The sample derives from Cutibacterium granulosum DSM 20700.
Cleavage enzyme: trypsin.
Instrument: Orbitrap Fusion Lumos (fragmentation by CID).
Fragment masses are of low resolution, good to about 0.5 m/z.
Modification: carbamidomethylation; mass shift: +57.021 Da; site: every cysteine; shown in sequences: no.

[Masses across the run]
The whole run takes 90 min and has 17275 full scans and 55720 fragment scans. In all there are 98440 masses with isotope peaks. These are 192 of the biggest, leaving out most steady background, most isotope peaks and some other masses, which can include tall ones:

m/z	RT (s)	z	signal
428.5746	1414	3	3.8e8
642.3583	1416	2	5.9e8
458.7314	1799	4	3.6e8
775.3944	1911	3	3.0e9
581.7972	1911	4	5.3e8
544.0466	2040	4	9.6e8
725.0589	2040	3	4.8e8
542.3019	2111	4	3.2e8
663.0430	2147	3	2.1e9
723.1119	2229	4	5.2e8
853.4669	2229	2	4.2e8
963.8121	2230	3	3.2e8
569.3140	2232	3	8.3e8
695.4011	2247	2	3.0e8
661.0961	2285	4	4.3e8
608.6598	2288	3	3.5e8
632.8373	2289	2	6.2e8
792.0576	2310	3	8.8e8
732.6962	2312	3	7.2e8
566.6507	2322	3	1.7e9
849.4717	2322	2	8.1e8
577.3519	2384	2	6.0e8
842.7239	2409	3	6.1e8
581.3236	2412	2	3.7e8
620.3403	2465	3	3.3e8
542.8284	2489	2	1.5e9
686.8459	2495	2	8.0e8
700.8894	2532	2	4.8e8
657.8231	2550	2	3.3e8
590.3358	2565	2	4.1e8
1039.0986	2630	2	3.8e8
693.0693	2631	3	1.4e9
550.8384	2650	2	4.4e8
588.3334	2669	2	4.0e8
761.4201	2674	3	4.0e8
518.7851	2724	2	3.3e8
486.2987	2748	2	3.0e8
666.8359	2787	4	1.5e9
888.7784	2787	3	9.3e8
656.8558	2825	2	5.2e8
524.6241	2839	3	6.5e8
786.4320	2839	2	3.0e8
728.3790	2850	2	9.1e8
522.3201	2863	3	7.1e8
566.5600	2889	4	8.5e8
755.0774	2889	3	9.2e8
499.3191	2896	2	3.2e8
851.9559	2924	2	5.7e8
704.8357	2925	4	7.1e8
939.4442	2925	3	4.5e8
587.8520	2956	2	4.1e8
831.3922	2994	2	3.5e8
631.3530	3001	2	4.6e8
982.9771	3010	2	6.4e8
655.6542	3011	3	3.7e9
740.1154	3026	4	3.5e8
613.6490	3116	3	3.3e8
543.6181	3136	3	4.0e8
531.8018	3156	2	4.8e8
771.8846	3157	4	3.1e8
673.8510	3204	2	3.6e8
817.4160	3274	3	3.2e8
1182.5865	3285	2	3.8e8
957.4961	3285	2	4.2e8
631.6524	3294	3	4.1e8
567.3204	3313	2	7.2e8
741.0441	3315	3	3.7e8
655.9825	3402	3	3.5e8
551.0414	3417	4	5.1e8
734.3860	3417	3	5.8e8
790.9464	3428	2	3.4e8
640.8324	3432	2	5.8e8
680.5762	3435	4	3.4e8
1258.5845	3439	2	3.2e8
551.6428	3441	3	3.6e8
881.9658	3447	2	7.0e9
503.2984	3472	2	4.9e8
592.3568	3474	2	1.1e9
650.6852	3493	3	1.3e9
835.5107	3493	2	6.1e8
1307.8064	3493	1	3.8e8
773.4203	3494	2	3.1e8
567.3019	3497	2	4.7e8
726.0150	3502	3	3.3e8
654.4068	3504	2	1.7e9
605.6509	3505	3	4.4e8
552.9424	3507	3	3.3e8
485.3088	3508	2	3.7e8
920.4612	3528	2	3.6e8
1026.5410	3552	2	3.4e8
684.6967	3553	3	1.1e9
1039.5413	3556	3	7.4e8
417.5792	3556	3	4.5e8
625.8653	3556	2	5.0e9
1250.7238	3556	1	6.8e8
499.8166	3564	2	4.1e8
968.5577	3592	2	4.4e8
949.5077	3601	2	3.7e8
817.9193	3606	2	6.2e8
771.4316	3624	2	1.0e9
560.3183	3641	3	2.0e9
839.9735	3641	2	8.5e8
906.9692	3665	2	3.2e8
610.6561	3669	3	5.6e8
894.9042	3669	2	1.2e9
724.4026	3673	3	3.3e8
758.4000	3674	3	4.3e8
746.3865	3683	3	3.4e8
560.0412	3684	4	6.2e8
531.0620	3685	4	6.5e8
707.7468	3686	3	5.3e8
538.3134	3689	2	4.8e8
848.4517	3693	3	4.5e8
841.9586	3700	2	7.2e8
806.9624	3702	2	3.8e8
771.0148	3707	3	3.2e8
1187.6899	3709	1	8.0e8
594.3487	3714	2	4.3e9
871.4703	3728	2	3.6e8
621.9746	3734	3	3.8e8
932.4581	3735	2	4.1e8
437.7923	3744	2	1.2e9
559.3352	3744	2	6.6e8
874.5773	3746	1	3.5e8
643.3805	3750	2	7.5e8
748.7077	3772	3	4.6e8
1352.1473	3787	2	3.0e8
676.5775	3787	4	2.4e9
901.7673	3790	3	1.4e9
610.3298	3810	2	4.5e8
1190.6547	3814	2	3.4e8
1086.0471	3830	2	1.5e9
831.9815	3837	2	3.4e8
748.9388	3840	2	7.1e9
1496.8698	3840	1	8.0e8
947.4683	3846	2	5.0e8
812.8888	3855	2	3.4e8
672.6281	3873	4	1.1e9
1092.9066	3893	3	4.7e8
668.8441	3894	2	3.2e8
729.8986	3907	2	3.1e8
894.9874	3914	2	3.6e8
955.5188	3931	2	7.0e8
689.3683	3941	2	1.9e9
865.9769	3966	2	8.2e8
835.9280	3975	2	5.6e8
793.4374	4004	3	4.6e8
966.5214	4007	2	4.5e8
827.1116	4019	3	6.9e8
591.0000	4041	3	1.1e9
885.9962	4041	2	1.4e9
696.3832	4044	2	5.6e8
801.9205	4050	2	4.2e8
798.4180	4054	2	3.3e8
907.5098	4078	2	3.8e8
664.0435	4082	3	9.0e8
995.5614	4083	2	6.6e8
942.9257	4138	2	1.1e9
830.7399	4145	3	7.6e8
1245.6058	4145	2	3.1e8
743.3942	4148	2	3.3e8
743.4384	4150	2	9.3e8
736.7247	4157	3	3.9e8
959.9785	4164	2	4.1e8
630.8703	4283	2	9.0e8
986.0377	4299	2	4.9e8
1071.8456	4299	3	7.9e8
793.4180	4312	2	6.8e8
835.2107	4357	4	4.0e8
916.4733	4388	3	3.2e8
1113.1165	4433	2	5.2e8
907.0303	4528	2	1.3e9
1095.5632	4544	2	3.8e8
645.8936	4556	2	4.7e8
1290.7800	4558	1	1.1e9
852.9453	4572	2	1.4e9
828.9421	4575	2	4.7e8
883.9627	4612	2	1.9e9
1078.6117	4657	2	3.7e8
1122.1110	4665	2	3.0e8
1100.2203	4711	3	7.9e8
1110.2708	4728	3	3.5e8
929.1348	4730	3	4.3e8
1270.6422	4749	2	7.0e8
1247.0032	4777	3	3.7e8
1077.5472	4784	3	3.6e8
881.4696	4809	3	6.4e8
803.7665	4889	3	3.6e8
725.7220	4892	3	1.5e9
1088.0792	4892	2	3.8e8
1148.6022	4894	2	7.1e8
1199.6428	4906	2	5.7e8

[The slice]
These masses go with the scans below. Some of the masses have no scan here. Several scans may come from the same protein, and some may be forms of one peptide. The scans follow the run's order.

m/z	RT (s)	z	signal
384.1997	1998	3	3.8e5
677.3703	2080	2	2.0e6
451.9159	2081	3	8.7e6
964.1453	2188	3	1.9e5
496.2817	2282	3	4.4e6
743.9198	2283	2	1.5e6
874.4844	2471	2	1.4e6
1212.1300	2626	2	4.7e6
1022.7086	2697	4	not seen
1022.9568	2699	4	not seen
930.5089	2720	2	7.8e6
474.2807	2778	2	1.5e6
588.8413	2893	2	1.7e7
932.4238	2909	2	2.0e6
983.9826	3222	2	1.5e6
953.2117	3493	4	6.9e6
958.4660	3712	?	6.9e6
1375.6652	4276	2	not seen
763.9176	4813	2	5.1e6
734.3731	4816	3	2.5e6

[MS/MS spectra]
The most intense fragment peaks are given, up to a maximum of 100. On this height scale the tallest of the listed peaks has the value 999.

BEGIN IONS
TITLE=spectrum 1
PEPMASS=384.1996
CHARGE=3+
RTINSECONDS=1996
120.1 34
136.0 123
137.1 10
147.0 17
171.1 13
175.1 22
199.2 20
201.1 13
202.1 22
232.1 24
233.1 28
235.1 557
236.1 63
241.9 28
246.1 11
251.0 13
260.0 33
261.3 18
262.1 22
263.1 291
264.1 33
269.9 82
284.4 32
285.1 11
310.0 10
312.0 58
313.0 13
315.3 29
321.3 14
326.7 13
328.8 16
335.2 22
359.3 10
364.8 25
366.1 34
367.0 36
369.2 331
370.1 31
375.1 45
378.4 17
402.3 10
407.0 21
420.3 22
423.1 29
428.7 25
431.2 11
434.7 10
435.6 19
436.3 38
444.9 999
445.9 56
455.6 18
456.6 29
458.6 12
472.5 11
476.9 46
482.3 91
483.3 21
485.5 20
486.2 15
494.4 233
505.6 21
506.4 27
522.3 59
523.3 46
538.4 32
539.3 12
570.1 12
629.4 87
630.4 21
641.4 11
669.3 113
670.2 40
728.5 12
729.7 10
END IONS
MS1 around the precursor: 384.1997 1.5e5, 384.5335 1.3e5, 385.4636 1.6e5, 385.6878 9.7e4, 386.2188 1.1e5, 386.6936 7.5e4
Best hit: YVCVFLGHR 99%
Marked peaks: 120.1: immonium F | 136.0: immonium Y | 175.1: y1 | 235.1: a2 | 263.1: b2 | 315.3: y5++ | 335.2: b5++ | 364.8: y6++ | 369.2: y3 | 370.1: y3 isotope | 423.1: b3 | 444.9: y7++ | 482.3: y4 | 483.3: y4 isotope | 494.4: y8++ | 522.3: b4 | 629.4: y5 | 630.4: y5 isotope | 669.3: b5 | 670.2: b5 isotope

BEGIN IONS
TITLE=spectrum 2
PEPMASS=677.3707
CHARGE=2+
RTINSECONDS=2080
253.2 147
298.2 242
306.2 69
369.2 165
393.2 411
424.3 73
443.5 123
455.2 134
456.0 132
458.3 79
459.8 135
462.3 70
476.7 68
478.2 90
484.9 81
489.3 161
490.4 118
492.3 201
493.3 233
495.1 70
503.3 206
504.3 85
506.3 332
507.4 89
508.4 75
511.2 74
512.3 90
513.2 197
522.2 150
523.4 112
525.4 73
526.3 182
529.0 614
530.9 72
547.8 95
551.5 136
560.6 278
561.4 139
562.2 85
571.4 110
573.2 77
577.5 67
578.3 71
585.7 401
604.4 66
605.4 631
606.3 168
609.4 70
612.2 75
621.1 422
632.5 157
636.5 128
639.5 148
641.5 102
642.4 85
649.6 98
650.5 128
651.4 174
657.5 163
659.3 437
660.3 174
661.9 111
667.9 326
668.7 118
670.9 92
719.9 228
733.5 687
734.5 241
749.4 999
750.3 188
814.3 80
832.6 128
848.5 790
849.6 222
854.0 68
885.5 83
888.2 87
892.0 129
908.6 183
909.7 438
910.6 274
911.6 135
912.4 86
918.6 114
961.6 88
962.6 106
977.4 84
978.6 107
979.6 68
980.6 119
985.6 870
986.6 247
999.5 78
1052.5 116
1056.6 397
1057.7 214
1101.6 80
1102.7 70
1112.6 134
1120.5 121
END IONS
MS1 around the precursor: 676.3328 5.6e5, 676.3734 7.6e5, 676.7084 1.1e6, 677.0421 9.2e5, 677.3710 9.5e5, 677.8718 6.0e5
Best hit: LAIAHVQVESMR 99%
Marked peaks: 298.2: b3 | 306.2: y2 | 369.2: b4 | 393.2: y3 | 493.3: y8++ | 506.3: b5 | 507.4: b5 isotope | 522.2: y4 | 529.0: y9++ | 577.5: a6 | 585.7: y10++ | 604.4: y5-NH3 | 605.4: b6 | 606.3: b6 isotope | 621.1: y11++ | 667.9: prec-H2O++ | 733.5: b7 | 734.5: b7 isotope | 749.4: y6 | 750.3: y6 isotope | 832.6: b8 | 848.5: y7 | 849.6: y7 isotope | 961.6: b9 | 985.6: y8 | 986.6: y8 isotope | 1056.6: y9 | 1057.7: y9 isotope

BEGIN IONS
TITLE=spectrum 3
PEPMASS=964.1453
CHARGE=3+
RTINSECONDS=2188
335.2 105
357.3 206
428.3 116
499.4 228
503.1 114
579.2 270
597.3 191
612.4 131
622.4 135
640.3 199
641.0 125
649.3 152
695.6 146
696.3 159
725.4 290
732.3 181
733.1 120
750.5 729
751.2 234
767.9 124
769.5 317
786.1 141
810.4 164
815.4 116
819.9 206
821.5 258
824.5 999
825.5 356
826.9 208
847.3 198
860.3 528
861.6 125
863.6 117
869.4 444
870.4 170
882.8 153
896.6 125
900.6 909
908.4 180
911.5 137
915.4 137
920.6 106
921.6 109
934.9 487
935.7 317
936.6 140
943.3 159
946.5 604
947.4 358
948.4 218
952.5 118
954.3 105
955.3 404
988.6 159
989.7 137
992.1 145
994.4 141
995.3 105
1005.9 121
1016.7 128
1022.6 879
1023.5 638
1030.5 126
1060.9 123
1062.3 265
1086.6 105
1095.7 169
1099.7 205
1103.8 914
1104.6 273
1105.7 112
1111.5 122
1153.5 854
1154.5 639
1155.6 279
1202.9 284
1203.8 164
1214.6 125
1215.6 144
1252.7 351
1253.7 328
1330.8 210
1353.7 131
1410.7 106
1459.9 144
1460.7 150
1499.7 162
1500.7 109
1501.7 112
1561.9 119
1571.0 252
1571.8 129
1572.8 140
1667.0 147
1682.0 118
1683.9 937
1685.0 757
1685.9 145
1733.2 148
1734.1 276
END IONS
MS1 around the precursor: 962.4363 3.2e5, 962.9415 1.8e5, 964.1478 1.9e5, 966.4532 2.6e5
Best hit: unidentified

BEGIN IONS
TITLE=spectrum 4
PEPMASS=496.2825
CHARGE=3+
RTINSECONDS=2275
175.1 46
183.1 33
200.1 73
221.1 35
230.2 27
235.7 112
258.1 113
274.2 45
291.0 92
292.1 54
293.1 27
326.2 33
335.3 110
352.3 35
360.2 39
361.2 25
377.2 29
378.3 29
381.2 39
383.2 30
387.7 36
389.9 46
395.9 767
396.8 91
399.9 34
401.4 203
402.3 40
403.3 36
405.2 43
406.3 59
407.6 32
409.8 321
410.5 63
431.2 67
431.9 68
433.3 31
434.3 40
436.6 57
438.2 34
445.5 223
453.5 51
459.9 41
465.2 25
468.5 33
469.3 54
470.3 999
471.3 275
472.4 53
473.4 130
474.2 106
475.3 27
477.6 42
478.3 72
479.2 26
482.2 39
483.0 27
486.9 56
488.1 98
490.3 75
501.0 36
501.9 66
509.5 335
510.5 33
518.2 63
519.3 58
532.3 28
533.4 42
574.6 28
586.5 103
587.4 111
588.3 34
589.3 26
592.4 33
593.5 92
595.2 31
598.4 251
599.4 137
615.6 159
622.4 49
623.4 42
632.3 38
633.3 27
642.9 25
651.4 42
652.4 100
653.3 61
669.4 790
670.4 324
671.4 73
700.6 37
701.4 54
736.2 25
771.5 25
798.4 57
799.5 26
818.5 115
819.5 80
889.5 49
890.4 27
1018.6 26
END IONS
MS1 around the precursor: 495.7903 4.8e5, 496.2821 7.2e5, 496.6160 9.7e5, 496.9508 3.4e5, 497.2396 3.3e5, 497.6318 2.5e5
Best hit: AWLHNPVAQPVVR 99%
Marked peaks: 175.1: y1 | 230.2: a2 | 235.7: y4++ | 258.1: b2 | 274.2: y2 | 335.3: y6++ | 409.8: b7++ | 433.3: y8++ | 445.5: b8++ | 470.3: y4 | 471.3: y4 isotope | 509.5: b9++ | 598.4: y5 | 615.6: y11++ | 622.4: b5 | 669.4: y6 | 670.4: y6 isotope | 818.5: b7 | 889.5: b8 | 890.4: b8 isotope

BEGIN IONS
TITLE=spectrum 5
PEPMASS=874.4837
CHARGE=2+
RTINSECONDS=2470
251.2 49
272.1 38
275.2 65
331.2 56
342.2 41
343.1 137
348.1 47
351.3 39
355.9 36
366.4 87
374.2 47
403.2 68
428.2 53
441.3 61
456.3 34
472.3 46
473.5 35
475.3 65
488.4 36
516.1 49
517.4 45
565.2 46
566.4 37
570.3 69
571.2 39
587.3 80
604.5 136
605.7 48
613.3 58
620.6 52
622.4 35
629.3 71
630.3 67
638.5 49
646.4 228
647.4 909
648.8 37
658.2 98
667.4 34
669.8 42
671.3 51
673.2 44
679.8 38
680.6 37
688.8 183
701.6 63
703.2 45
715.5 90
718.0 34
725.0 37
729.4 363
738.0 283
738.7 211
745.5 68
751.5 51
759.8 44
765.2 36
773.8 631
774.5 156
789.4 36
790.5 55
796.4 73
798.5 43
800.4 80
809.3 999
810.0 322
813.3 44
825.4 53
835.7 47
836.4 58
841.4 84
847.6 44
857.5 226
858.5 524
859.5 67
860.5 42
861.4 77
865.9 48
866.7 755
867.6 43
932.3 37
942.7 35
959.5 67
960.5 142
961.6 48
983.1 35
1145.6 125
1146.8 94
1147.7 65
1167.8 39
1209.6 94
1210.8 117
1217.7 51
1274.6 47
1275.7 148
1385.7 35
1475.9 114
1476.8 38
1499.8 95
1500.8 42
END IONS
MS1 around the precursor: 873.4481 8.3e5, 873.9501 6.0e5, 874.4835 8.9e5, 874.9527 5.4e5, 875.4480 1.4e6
Best hit: not identified

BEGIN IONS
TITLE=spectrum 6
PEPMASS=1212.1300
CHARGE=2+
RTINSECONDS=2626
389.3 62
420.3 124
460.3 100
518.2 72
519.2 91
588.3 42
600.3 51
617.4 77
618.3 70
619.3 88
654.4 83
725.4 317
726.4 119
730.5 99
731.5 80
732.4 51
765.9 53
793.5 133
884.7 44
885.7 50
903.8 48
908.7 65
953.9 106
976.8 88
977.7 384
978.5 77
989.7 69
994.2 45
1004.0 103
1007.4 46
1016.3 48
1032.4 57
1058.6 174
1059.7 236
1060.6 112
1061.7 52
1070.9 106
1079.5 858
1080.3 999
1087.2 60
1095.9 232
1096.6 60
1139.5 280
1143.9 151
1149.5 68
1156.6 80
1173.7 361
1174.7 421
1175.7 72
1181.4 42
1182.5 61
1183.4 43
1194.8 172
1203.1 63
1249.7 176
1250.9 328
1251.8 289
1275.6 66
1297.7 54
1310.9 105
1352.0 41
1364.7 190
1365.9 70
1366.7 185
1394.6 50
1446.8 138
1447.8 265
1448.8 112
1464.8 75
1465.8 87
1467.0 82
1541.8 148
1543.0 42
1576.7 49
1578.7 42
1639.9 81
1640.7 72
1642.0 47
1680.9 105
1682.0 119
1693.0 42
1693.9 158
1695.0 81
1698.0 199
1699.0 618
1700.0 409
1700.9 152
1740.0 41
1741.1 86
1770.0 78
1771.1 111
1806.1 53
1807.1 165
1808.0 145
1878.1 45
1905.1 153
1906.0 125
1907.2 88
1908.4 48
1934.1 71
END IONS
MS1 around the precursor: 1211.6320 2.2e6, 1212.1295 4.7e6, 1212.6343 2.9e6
Best hit: not identified

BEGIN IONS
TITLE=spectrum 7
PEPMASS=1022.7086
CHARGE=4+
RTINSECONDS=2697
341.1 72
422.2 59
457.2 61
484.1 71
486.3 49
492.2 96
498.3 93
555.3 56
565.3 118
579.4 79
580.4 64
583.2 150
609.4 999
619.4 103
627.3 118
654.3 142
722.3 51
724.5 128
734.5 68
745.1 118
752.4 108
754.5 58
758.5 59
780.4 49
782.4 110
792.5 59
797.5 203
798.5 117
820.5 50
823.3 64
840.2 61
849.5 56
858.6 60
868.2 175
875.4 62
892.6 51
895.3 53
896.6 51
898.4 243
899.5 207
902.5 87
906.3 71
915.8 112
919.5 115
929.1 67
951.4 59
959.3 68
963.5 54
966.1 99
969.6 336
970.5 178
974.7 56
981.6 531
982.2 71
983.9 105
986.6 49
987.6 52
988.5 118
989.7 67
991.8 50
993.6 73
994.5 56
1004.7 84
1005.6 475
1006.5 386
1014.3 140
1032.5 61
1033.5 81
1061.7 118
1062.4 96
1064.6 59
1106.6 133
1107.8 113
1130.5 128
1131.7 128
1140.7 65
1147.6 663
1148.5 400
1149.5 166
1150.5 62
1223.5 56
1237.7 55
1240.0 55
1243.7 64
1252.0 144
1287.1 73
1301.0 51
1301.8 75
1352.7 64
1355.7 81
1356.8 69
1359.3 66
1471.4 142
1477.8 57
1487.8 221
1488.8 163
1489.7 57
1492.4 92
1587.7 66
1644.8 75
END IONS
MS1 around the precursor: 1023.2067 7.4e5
Best hit: SSDGHVAQHLDPQDVGWHSGNWYYNMHATGLEHEGR 99%
Marked peaks: 484.1: b5 | 498.3: y4 | 555.3: a6 | 565.3: b6-H2O | 583.2: b6 | 609.4: y5-H2O | 619.4: y11++ | 627.3: y5 | 654.3: b7 | 780.4: y7-NH3 | 782.4: b8 | 797.5: y7 | 798.5: y7 isotope | 868.2: y22+++ | 898.4: y8 | 902.5: b9-NH3 | 915.8: b17++ | 919.5: b9 | 969.6: y9 | 970.5: y9 isotope | 981.6: y25+++ | 983.9: b18++ | 1032.5: b10 | 1061.7: y18++ | 1106.6: y10 | 1107.8: y10 isotope | 1147.6: b11 | 1148.5: b11 isotope | 1237.7: y11 | 1252.0: y21++ | 1355.7: b13-NH3 | 1356.8: b13-NH3 isotope | 1471.4: y25++ | 1487.8: b14 | 1488.8: b14 isotope

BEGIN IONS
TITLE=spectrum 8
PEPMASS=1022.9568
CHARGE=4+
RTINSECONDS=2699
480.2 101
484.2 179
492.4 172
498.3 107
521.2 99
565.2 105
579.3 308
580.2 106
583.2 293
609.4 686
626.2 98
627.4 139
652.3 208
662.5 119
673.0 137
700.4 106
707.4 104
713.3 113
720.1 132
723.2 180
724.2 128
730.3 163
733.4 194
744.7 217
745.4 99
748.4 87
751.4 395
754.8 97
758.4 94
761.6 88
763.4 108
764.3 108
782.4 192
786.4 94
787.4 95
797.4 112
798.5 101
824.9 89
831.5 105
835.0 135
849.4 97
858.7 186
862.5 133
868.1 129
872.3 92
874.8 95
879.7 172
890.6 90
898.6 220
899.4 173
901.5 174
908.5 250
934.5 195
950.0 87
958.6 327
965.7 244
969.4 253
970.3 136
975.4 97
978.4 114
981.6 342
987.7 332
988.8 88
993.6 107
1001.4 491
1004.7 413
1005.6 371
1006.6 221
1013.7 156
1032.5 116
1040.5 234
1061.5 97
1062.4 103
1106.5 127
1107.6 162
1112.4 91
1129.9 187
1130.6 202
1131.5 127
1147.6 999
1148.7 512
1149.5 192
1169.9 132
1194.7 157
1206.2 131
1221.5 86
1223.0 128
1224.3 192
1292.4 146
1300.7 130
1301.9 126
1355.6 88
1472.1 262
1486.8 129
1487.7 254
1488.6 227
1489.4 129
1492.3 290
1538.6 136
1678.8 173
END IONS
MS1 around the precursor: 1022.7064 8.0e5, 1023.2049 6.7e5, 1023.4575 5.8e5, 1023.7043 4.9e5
Best hit: SSDGHVAQHLDPQDVGWHSGNWYYNMHATGLEHEGR picked at isotope +1 80%; or something else 20%
Marked peaks: 480.2: y4-H2O | 484.2: b5 | 498.3: y4 | 583.2: b6 | 627.4: y5 | 782.4: b8 | 797.4: y7 | 898.6: y8 | 969.4: y9 | 970.3: y9 isotope | 981.6: y25+++ | 1032.5: b10 | 1061.5: y18++ | 1106.5: y10 | 1147.6: b11 | 1148.7: b11 isotope | 1206.2: b22++ | 1223.0: y20++ | 1487.7: b14 | 1488.6: b14 isotope

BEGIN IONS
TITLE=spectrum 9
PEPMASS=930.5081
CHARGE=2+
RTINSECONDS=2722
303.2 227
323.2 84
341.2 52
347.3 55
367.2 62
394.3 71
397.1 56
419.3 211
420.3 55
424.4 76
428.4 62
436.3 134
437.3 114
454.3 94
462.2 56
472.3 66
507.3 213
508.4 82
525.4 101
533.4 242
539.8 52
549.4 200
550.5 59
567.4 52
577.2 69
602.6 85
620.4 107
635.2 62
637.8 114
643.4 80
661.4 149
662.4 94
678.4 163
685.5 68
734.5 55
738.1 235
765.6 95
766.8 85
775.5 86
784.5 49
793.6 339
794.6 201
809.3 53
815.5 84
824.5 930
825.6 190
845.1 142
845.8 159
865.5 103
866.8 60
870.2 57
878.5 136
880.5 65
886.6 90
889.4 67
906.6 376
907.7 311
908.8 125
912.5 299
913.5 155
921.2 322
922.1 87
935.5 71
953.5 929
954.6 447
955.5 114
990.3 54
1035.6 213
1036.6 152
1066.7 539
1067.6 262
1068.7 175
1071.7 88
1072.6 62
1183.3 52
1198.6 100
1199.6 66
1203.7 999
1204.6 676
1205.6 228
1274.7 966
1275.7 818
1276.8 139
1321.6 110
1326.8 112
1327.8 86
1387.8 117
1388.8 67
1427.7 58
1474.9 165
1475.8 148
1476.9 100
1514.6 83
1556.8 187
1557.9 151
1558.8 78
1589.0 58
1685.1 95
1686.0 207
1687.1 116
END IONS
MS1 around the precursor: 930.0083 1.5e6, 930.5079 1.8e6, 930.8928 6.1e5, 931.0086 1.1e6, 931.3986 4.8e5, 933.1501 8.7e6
Best hit: unknown

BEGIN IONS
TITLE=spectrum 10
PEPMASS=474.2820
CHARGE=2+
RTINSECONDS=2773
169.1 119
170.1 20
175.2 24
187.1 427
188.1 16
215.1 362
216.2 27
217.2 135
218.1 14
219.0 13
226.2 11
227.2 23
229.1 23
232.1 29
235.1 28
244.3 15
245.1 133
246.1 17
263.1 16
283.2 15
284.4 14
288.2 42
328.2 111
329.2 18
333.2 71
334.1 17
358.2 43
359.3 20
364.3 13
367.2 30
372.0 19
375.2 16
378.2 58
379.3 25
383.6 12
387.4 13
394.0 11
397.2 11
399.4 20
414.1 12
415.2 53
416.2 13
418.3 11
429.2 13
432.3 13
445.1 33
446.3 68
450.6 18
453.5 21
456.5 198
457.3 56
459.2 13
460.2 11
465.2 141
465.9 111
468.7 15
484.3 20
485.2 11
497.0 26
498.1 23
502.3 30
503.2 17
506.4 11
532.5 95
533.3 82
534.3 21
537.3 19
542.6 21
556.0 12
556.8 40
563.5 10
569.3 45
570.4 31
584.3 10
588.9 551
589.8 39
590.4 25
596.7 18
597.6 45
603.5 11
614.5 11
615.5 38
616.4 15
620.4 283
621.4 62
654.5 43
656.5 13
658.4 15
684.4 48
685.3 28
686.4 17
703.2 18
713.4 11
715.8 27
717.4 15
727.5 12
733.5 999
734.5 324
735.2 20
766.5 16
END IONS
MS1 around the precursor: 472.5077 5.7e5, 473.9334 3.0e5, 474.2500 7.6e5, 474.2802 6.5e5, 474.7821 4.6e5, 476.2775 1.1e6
Best hit: TILSSLTGR 99%
Marked peaks: 175.2: y1 | 187.1: a2 | 215.1: b2 | 232.1: y2 | 328.2: b3 | 333.2: y3 | 367.2: y7++ | 415.2: b4 | 416.2: b4 isotope | 446.3: y4 | 465.2: prec-H2O++ | 502.3: b5 | 533.3: y5 | 534.3: y5 isotope | 615.5: b6 | 616.4: b6 isotope | 620.4: y6 | 621.4: y6 isotope | 733.5: y7 | 734.5: y7 isotope

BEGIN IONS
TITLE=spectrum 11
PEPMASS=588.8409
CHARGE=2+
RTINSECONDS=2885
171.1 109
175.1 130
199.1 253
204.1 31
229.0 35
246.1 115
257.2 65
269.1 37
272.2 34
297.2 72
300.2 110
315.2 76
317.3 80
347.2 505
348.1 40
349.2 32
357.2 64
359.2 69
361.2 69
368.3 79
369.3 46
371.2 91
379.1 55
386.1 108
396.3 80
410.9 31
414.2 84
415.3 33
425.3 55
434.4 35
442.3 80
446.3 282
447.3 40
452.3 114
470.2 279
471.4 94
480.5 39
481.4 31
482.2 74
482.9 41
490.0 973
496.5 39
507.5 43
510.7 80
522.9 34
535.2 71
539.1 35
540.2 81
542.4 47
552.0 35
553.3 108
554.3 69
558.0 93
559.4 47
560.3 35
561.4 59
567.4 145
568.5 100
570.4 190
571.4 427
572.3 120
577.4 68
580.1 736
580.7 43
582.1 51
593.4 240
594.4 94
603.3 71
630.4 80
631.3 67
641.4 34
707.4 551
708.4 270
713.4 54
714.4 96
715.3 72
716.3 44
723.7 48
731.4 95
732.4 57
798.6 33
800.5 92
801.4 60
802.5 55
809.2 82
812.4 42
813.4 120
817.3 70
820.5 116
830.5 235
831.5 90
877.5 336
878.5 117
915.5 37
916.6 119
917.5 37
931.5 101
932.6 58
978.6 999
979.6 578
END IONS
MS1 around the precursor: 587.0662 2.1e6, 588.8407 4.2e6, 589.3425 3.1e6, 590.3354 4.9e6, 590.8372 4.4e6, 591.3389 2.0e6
Best hit: VVTGLNFVTAR 99%
Marked peaks: 171.1: a2 | 175.1: y1 | 199.1: b2 | 246.1: y2 | 272.2: a3 | 300.2: b3 | 347.2: y3 | 357.2: b4 | 446.3: y4 | 447.3: y4 isotope | 452.3: b5-H2O | 470.2: b5 | 471.4: b5 isotope | 490.0: y9++ | 567.4: b6-NH3 | 580.1: prec-H2O++ | 593.4: y5 | 594.4: y5 isotope | 707.4: y6 | 708.4: y6 isotope | 713.4: b7-H2O | 714.4: b7-NH3 | 731.4: b7 | 732.4: b7 isotope | 812.4: b8-H2O | 813.4: b8-NH3 | 820.5: y7 | 830.5: b8 | 831.5: b8 isotope | 877.5: y8 | 878.5: y8 isotope | 931.5: b9 | 932.6: b9 isotope | 978.6: y9 | 979.6: y9 isotope

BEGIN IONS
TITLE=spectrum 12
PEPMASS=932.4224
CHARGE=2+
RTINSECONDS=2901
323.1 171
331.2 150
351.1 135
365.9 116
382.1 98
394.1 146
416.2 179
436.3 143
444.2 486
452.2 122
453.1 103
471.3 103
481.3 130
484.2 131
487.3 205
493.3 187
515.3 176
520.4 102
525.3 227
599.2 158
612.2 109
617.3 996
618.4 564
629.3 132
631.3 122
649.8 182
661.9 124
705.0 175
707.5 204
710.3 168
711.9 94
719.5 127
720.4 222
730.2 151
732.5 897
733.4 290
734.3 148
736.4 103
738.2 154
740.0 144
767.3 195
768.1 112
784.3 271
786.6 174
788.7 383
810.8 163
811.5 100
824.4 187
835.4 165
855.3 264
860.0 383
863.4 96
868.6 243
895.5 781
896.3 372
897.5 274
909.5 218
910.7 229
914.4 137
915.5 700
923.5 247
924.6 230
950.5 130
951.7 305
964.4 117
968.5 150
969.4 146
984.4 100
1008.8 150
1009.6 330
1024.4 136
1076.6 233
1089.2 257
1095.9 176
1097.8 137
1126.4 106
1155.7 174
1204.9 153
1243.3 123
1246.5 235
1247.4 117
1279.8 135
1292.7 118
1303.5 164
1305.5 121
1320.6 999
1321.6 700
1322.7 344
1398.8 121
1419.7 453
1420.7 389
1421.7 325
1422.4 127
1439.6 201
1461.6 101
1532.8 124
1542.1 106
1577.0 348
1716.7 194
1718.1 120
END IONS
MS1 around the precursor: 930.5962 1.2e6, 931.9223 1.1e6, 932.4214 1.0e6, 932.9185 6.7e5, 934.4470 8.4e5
Best hit: unidentified

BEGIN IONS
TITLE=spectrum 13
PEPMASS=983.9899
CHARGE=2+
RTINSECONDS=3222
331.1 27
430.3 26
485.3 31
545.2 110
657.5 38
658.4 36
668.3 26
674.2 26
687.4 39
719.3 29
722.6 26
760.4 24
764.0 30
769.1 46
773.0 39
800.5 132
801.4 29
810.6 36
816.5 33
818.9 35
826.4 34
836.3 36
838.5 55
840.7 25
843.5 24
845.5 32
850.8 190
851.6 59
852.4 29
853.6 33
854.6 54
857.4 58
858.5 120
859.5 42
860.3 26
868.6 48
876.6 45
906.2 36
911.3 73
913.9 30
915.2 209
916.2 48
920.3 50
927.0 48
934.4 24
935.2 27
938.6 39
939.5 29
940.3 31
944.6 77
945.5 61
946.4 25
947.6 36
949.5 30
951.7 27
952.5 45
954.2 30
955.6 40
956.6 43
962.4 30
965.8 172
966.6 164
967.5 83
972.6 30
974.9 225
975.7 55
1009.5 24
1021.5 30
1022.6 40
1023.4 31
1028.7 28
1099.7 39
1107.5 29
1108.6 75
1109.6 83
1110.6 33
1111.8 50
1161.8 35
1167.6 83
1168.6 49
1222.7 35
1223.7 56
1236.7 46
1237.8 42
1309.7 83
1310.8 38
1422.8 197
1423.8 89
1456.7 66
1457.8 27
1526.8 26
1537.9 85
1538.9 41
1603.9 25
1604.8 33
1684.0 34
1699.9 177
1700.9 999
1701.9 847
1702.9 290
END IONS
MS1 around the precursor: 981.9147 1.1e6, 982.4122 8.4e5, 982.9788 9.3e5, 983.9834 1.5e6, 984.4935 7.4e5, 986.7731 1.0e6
Best hit: KSDVN[Deamidated]GEHALDLYTYLK 98%
Marked peaks: 331.1: b3 | 430.3: b4 | 545.2: b5 | 687.4: y5 | 800.5: y6 | 801.4: y6 isotope | 868.6: b8 | 974.9: prec-H2O++ | 1028.7: y8 | 1099.7: y9 | 1167.6: b11 | 1168.6: b11 isotope | 1236.7: y10 | 1237.8: y10 isotope | 1422.8: y12 | 1423.8: y12 isotope | 1526.8: b14-H2O | 1537.9: y13 | 1538.9: y13 isotope

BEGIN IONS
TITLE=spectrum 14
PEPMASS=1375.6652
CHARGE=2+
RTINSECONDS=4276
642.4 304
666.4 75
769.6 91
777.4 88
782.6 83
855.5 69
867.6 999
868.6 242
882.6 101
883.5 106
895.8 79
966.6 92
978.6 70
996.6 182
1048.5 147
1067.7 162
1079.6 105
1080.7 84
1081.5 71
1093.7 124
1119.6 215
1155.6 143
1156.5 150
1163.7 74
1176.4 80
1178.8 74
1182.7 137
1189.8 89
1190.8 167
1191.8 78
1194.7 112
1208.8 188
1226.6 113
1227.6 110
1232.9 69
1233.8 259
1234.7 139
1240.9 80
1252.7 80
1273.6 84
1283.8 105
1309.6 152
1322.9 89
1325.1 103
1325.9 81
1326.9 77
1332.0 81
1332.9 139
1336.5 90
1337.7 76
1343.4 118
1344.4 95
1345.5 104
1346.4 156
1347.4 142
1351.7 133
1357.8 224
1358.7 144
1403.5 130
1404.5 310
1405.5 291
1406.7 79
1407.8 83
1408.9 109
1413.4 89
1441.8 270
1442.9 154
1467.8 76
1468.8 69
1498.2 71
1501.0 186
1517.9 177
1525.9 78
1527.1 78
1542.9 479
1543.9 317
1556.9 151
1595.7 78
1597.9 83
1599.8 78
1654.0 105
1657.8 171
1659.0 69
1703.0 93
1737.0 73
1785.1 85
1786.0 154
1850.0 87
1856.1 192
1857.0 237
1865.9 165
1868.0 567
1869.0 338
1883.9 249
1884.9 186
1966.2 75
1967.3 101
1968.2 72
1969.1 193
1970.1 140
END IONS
Best hit: YFELLGCPLTDGTTDAEPQPGDVVR 90%
Marked peaks: 642.4: y6 | 666.4: b5 | 855.5: a7 | 867.6: y8 | 868.6: y8 isotope | 883.5: b7 | 978.6: y9-H2O | 996.6: y9 | 1067.7: y10 | 1093.7: b9 | 1182.7: y11 | 1194.7: b10 | 1283.8: y12 | 1309.6: b11 | 1441.8: y14 | 1442.9: y14 isotope | 1467.8: b13 | 1468.8: b13 isotope | 1556.9: y15 | 1657.8: y16 | 1659.0: y16 isotope | 1737.0: b16-H2O | 1850.0: y18-H2O | 1865.9: b17-H2O | 1868.0: y18 | 1869.0: y18 isotope | 1883.9: b17 | 1884.9: b17 isotope

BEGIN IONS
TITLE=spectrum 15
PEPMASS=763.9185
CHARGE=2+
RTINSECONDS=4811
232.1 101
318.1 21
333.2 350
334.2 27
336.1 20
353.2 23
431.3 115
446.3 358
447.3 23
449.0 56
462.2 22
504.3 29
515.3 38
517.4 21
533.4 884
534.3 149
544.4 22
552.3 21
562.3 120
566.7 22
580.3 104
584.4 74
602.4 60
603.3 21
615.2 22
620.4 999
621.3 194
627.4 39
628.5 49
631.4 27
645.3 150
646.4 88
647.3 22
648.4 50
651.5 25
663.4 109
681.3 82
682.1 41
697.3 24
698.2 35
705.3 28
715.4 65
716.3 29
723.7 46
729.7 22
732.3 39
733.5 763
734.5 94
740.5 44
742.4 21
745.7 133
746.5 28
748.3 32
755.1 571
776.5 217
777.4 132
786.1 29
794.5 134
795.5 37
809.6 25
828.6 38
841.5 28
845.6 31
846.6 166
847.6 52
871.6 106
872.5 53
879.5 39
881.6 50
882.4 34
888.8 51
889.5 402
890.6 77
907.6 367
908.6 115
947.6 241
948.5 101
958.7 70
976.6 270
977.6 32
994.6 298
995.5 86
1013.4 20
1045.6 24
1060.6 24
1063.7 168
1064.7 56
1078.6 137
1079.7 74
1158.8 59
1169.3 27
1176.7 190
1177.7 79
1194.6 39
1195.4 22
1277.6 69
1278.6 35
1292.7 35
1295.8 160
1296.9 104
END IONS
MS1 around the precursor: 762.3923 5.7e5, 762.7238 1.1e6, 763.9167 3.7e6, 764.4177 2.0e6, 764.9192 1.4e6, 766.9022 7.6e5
Against scan 10, this peptide measures about 579.27 Da heavier. Shared peaks include scan 10's y2, y3, y4, y5, y6 and y7. Shifted by that mass: that scan's b2 to 794.5 (b7 here), b3 to 907.6 (b8 here), b4 to 994.6 (b9 here), b6 to 1194.6 (b11 here).
Best hit: SFTLMTILSSLTGR 99%
Marked peaks: 232.1: y2 | 333.2: y3 | 336.1: b3 | 431.3: b4-H2O | 446.3: y4 | 447.3: y4 isotope | 515.3: y5-H2O | 533.4: y5 | 534.3: y5 isotope | 552.3: a5 | 562.3: b5-H2O | 580.3: b5 | 602.4: y6-H2O | 620.4: y6 | 621.3: y6 isotope | 663.4: b6-H2O | 681.3: b6 | 715.4: y7-H2O | 716.3: y7-H2O isotope | 733.5: y7 | 734.5: y7 isotope | 755.1: prec-H2O++ | 776.5: b7-H2O | 777.4: b7-H2O isotope | 794.5: b7 | 795.5: b7 isotope | 828.6: y8-H2O | 846.6: y8 | 847.6: y8 isotope | 889.5: b8-H2O | 890.6: b8-H2O isotope | 907.6: b8 | 908.6: b8 isotope | 947.6: y9 | 948.5: y9 isotope | 976.6: b9-H2O | 977.6: b9-H2O isotope | 994.6: b9 | 995.5: b9 isotope | 1060.6: y10-H2O | 1063.7: b10-H2O | 1064.7: b10-H2O isotope | 1078.6: y10 | 1079.7: y10 isotope | 1176.7: b11-H2O | 1177.7: b11-H2O isotope | 1194.6: b11 | 1195.4: b11 isotope | 1277.6: b12-H2O | 1278.6: b12-H2O isotope | 1292.7: y12 | 1295.8: b12 | 1296.9: b12 isotope

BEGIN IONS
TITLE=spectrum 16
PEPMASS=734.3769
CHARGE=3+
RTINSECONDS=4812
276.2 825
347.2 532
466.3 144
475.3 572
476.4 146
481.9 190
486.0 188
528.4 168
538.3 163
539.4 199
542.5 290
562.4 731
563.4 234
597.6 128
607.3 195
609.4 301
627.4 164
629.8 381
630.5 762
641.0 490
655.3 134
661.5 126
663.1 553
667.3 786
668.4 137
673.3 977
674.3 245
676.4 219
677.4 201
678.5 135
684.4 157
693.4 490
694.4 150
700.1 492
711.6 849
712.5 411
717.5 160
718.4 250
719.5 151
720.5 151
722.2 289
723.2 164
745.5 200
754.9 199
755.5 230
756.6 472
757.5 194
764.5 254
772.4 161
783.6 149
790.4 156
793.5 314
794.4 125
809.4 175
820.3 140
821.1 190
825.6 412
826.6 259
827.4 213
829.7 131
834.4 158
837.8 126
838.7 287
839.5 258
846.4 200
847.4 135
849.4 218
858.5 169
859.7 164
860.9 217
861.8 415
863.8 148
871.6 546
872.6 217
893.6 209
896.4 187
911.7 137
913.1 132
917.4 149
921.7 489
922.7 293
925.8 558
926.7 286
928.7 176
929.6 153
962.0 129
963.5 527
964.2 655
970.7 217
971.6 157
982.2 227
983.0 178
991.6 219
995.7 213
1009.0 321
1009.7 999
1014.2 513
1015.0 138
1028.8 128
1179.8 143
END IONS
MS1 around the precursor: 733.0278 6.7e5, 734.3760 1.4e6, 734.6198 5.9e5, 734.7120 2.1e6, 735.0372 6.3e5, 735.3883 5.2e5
Best hit: ALPAIDDLSIAVEEAMSQATR 99%
Marked peaks: 276.2: y2 | 347.2: y3 | 466.3: b5 | 475.3: y4 | 476.4: y4 isotope | 562.4: y5 | 676.4: y6-NH3 | 693.4: y6 | 694.4: y6 isotope | 754.9: b15++ | 764.5: y7 | 809.4: b8 | 893.6: y8 | 963.5: b19++ | 991.6: b10-H2O | 1009.0: y19++ | 1014.2: b20++ | 1179.8: b12

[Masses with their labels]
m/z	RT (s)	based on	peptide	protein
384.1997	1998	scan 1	YVCVFLGHR	N-acetylmuramoyl-L-alanine amidase (U1GHW3)
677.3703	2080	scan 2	LAIAHVQVESMR	Aerotaxis receptor Aer (U1GFM5)
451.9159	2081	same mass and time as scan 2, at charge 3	LAIAHVQVESMR	Aerotaxis receptor Aer (U1GFM5)
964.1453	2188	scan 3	no label	-
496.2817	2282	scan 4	AWLHNPVAQPVVR	N-acetylmuramoyl-L-alanine amidase (U1GHW3)
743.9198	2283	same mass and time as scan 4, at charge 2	AWLHNPVAQPVVR	N-acetylmuramoyl-L-alanine amidase (U1GHW3)
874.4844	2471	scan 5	no label	-
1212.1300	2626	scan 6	no label	-
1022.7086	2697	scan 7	SSDGHVAQHLDPQDVGWHSGNWYYNMHATGLEHEGR	N-acetylmuramoyl-L-alanine amidase (U1GHW3)
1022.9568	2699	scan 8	SSDGHVAQHLDPQDVGWHSGNWYYNMHATGLEHEGR picked at isotope +1 (uncertain)	N-acetylmuramoyl-L-alanine amidase (U1GHW3), if the peptide is right
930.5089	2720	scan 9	no label	-
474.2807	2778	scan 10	TILSSLTGR	N-acetylmuramoyl-L-alanine amidase (U1GHW3)
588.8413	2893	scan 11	VVTGLNFVTAR	N-acetylmuramoyl-L-alanine amidase (U1GHW3)
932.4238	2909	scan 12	no label	-
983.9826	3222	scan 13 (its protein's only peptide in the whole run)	KSDVN[Deamidated]GEHALDLYTYLK	Glutathione peroxidase (U1FF58) (rests on one peptide)
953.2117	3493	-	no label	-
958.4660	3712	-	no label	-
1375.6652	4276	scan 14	YFELLGCPLTDGTTDAEPQPGDVVR	N-acetylmuramoyl-L-alanine amidase (U1GHW3)
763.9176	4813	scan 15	SFTLMTILSSLTGR	N-acetylmuramoyl-L-alanine amidase (U1GHW3)
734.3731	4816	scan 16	ALPAIDDLSIAVEEAMSQATR	Aerotaxis receptor Aer (U1GFM5)

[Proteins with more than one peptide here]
- Scans 1, 4, 7, 10, 11, 14 and 15: 7 peptides of N-acetylmuramoyl-L-alanine amidase (H641_05813, U1GHW3). These scans cover residues 8-21, 113-148, 214-238, 254-264, 323-335 and 418-426 of its 442 residues. Scan 8 may belong here too.
- Scans 2 and 16: 2 peptides of Aerotaxis receptor Aer (H641_04578, U1GFM5). These scans cover residues 301-312 and 328-348 of its 452 residues.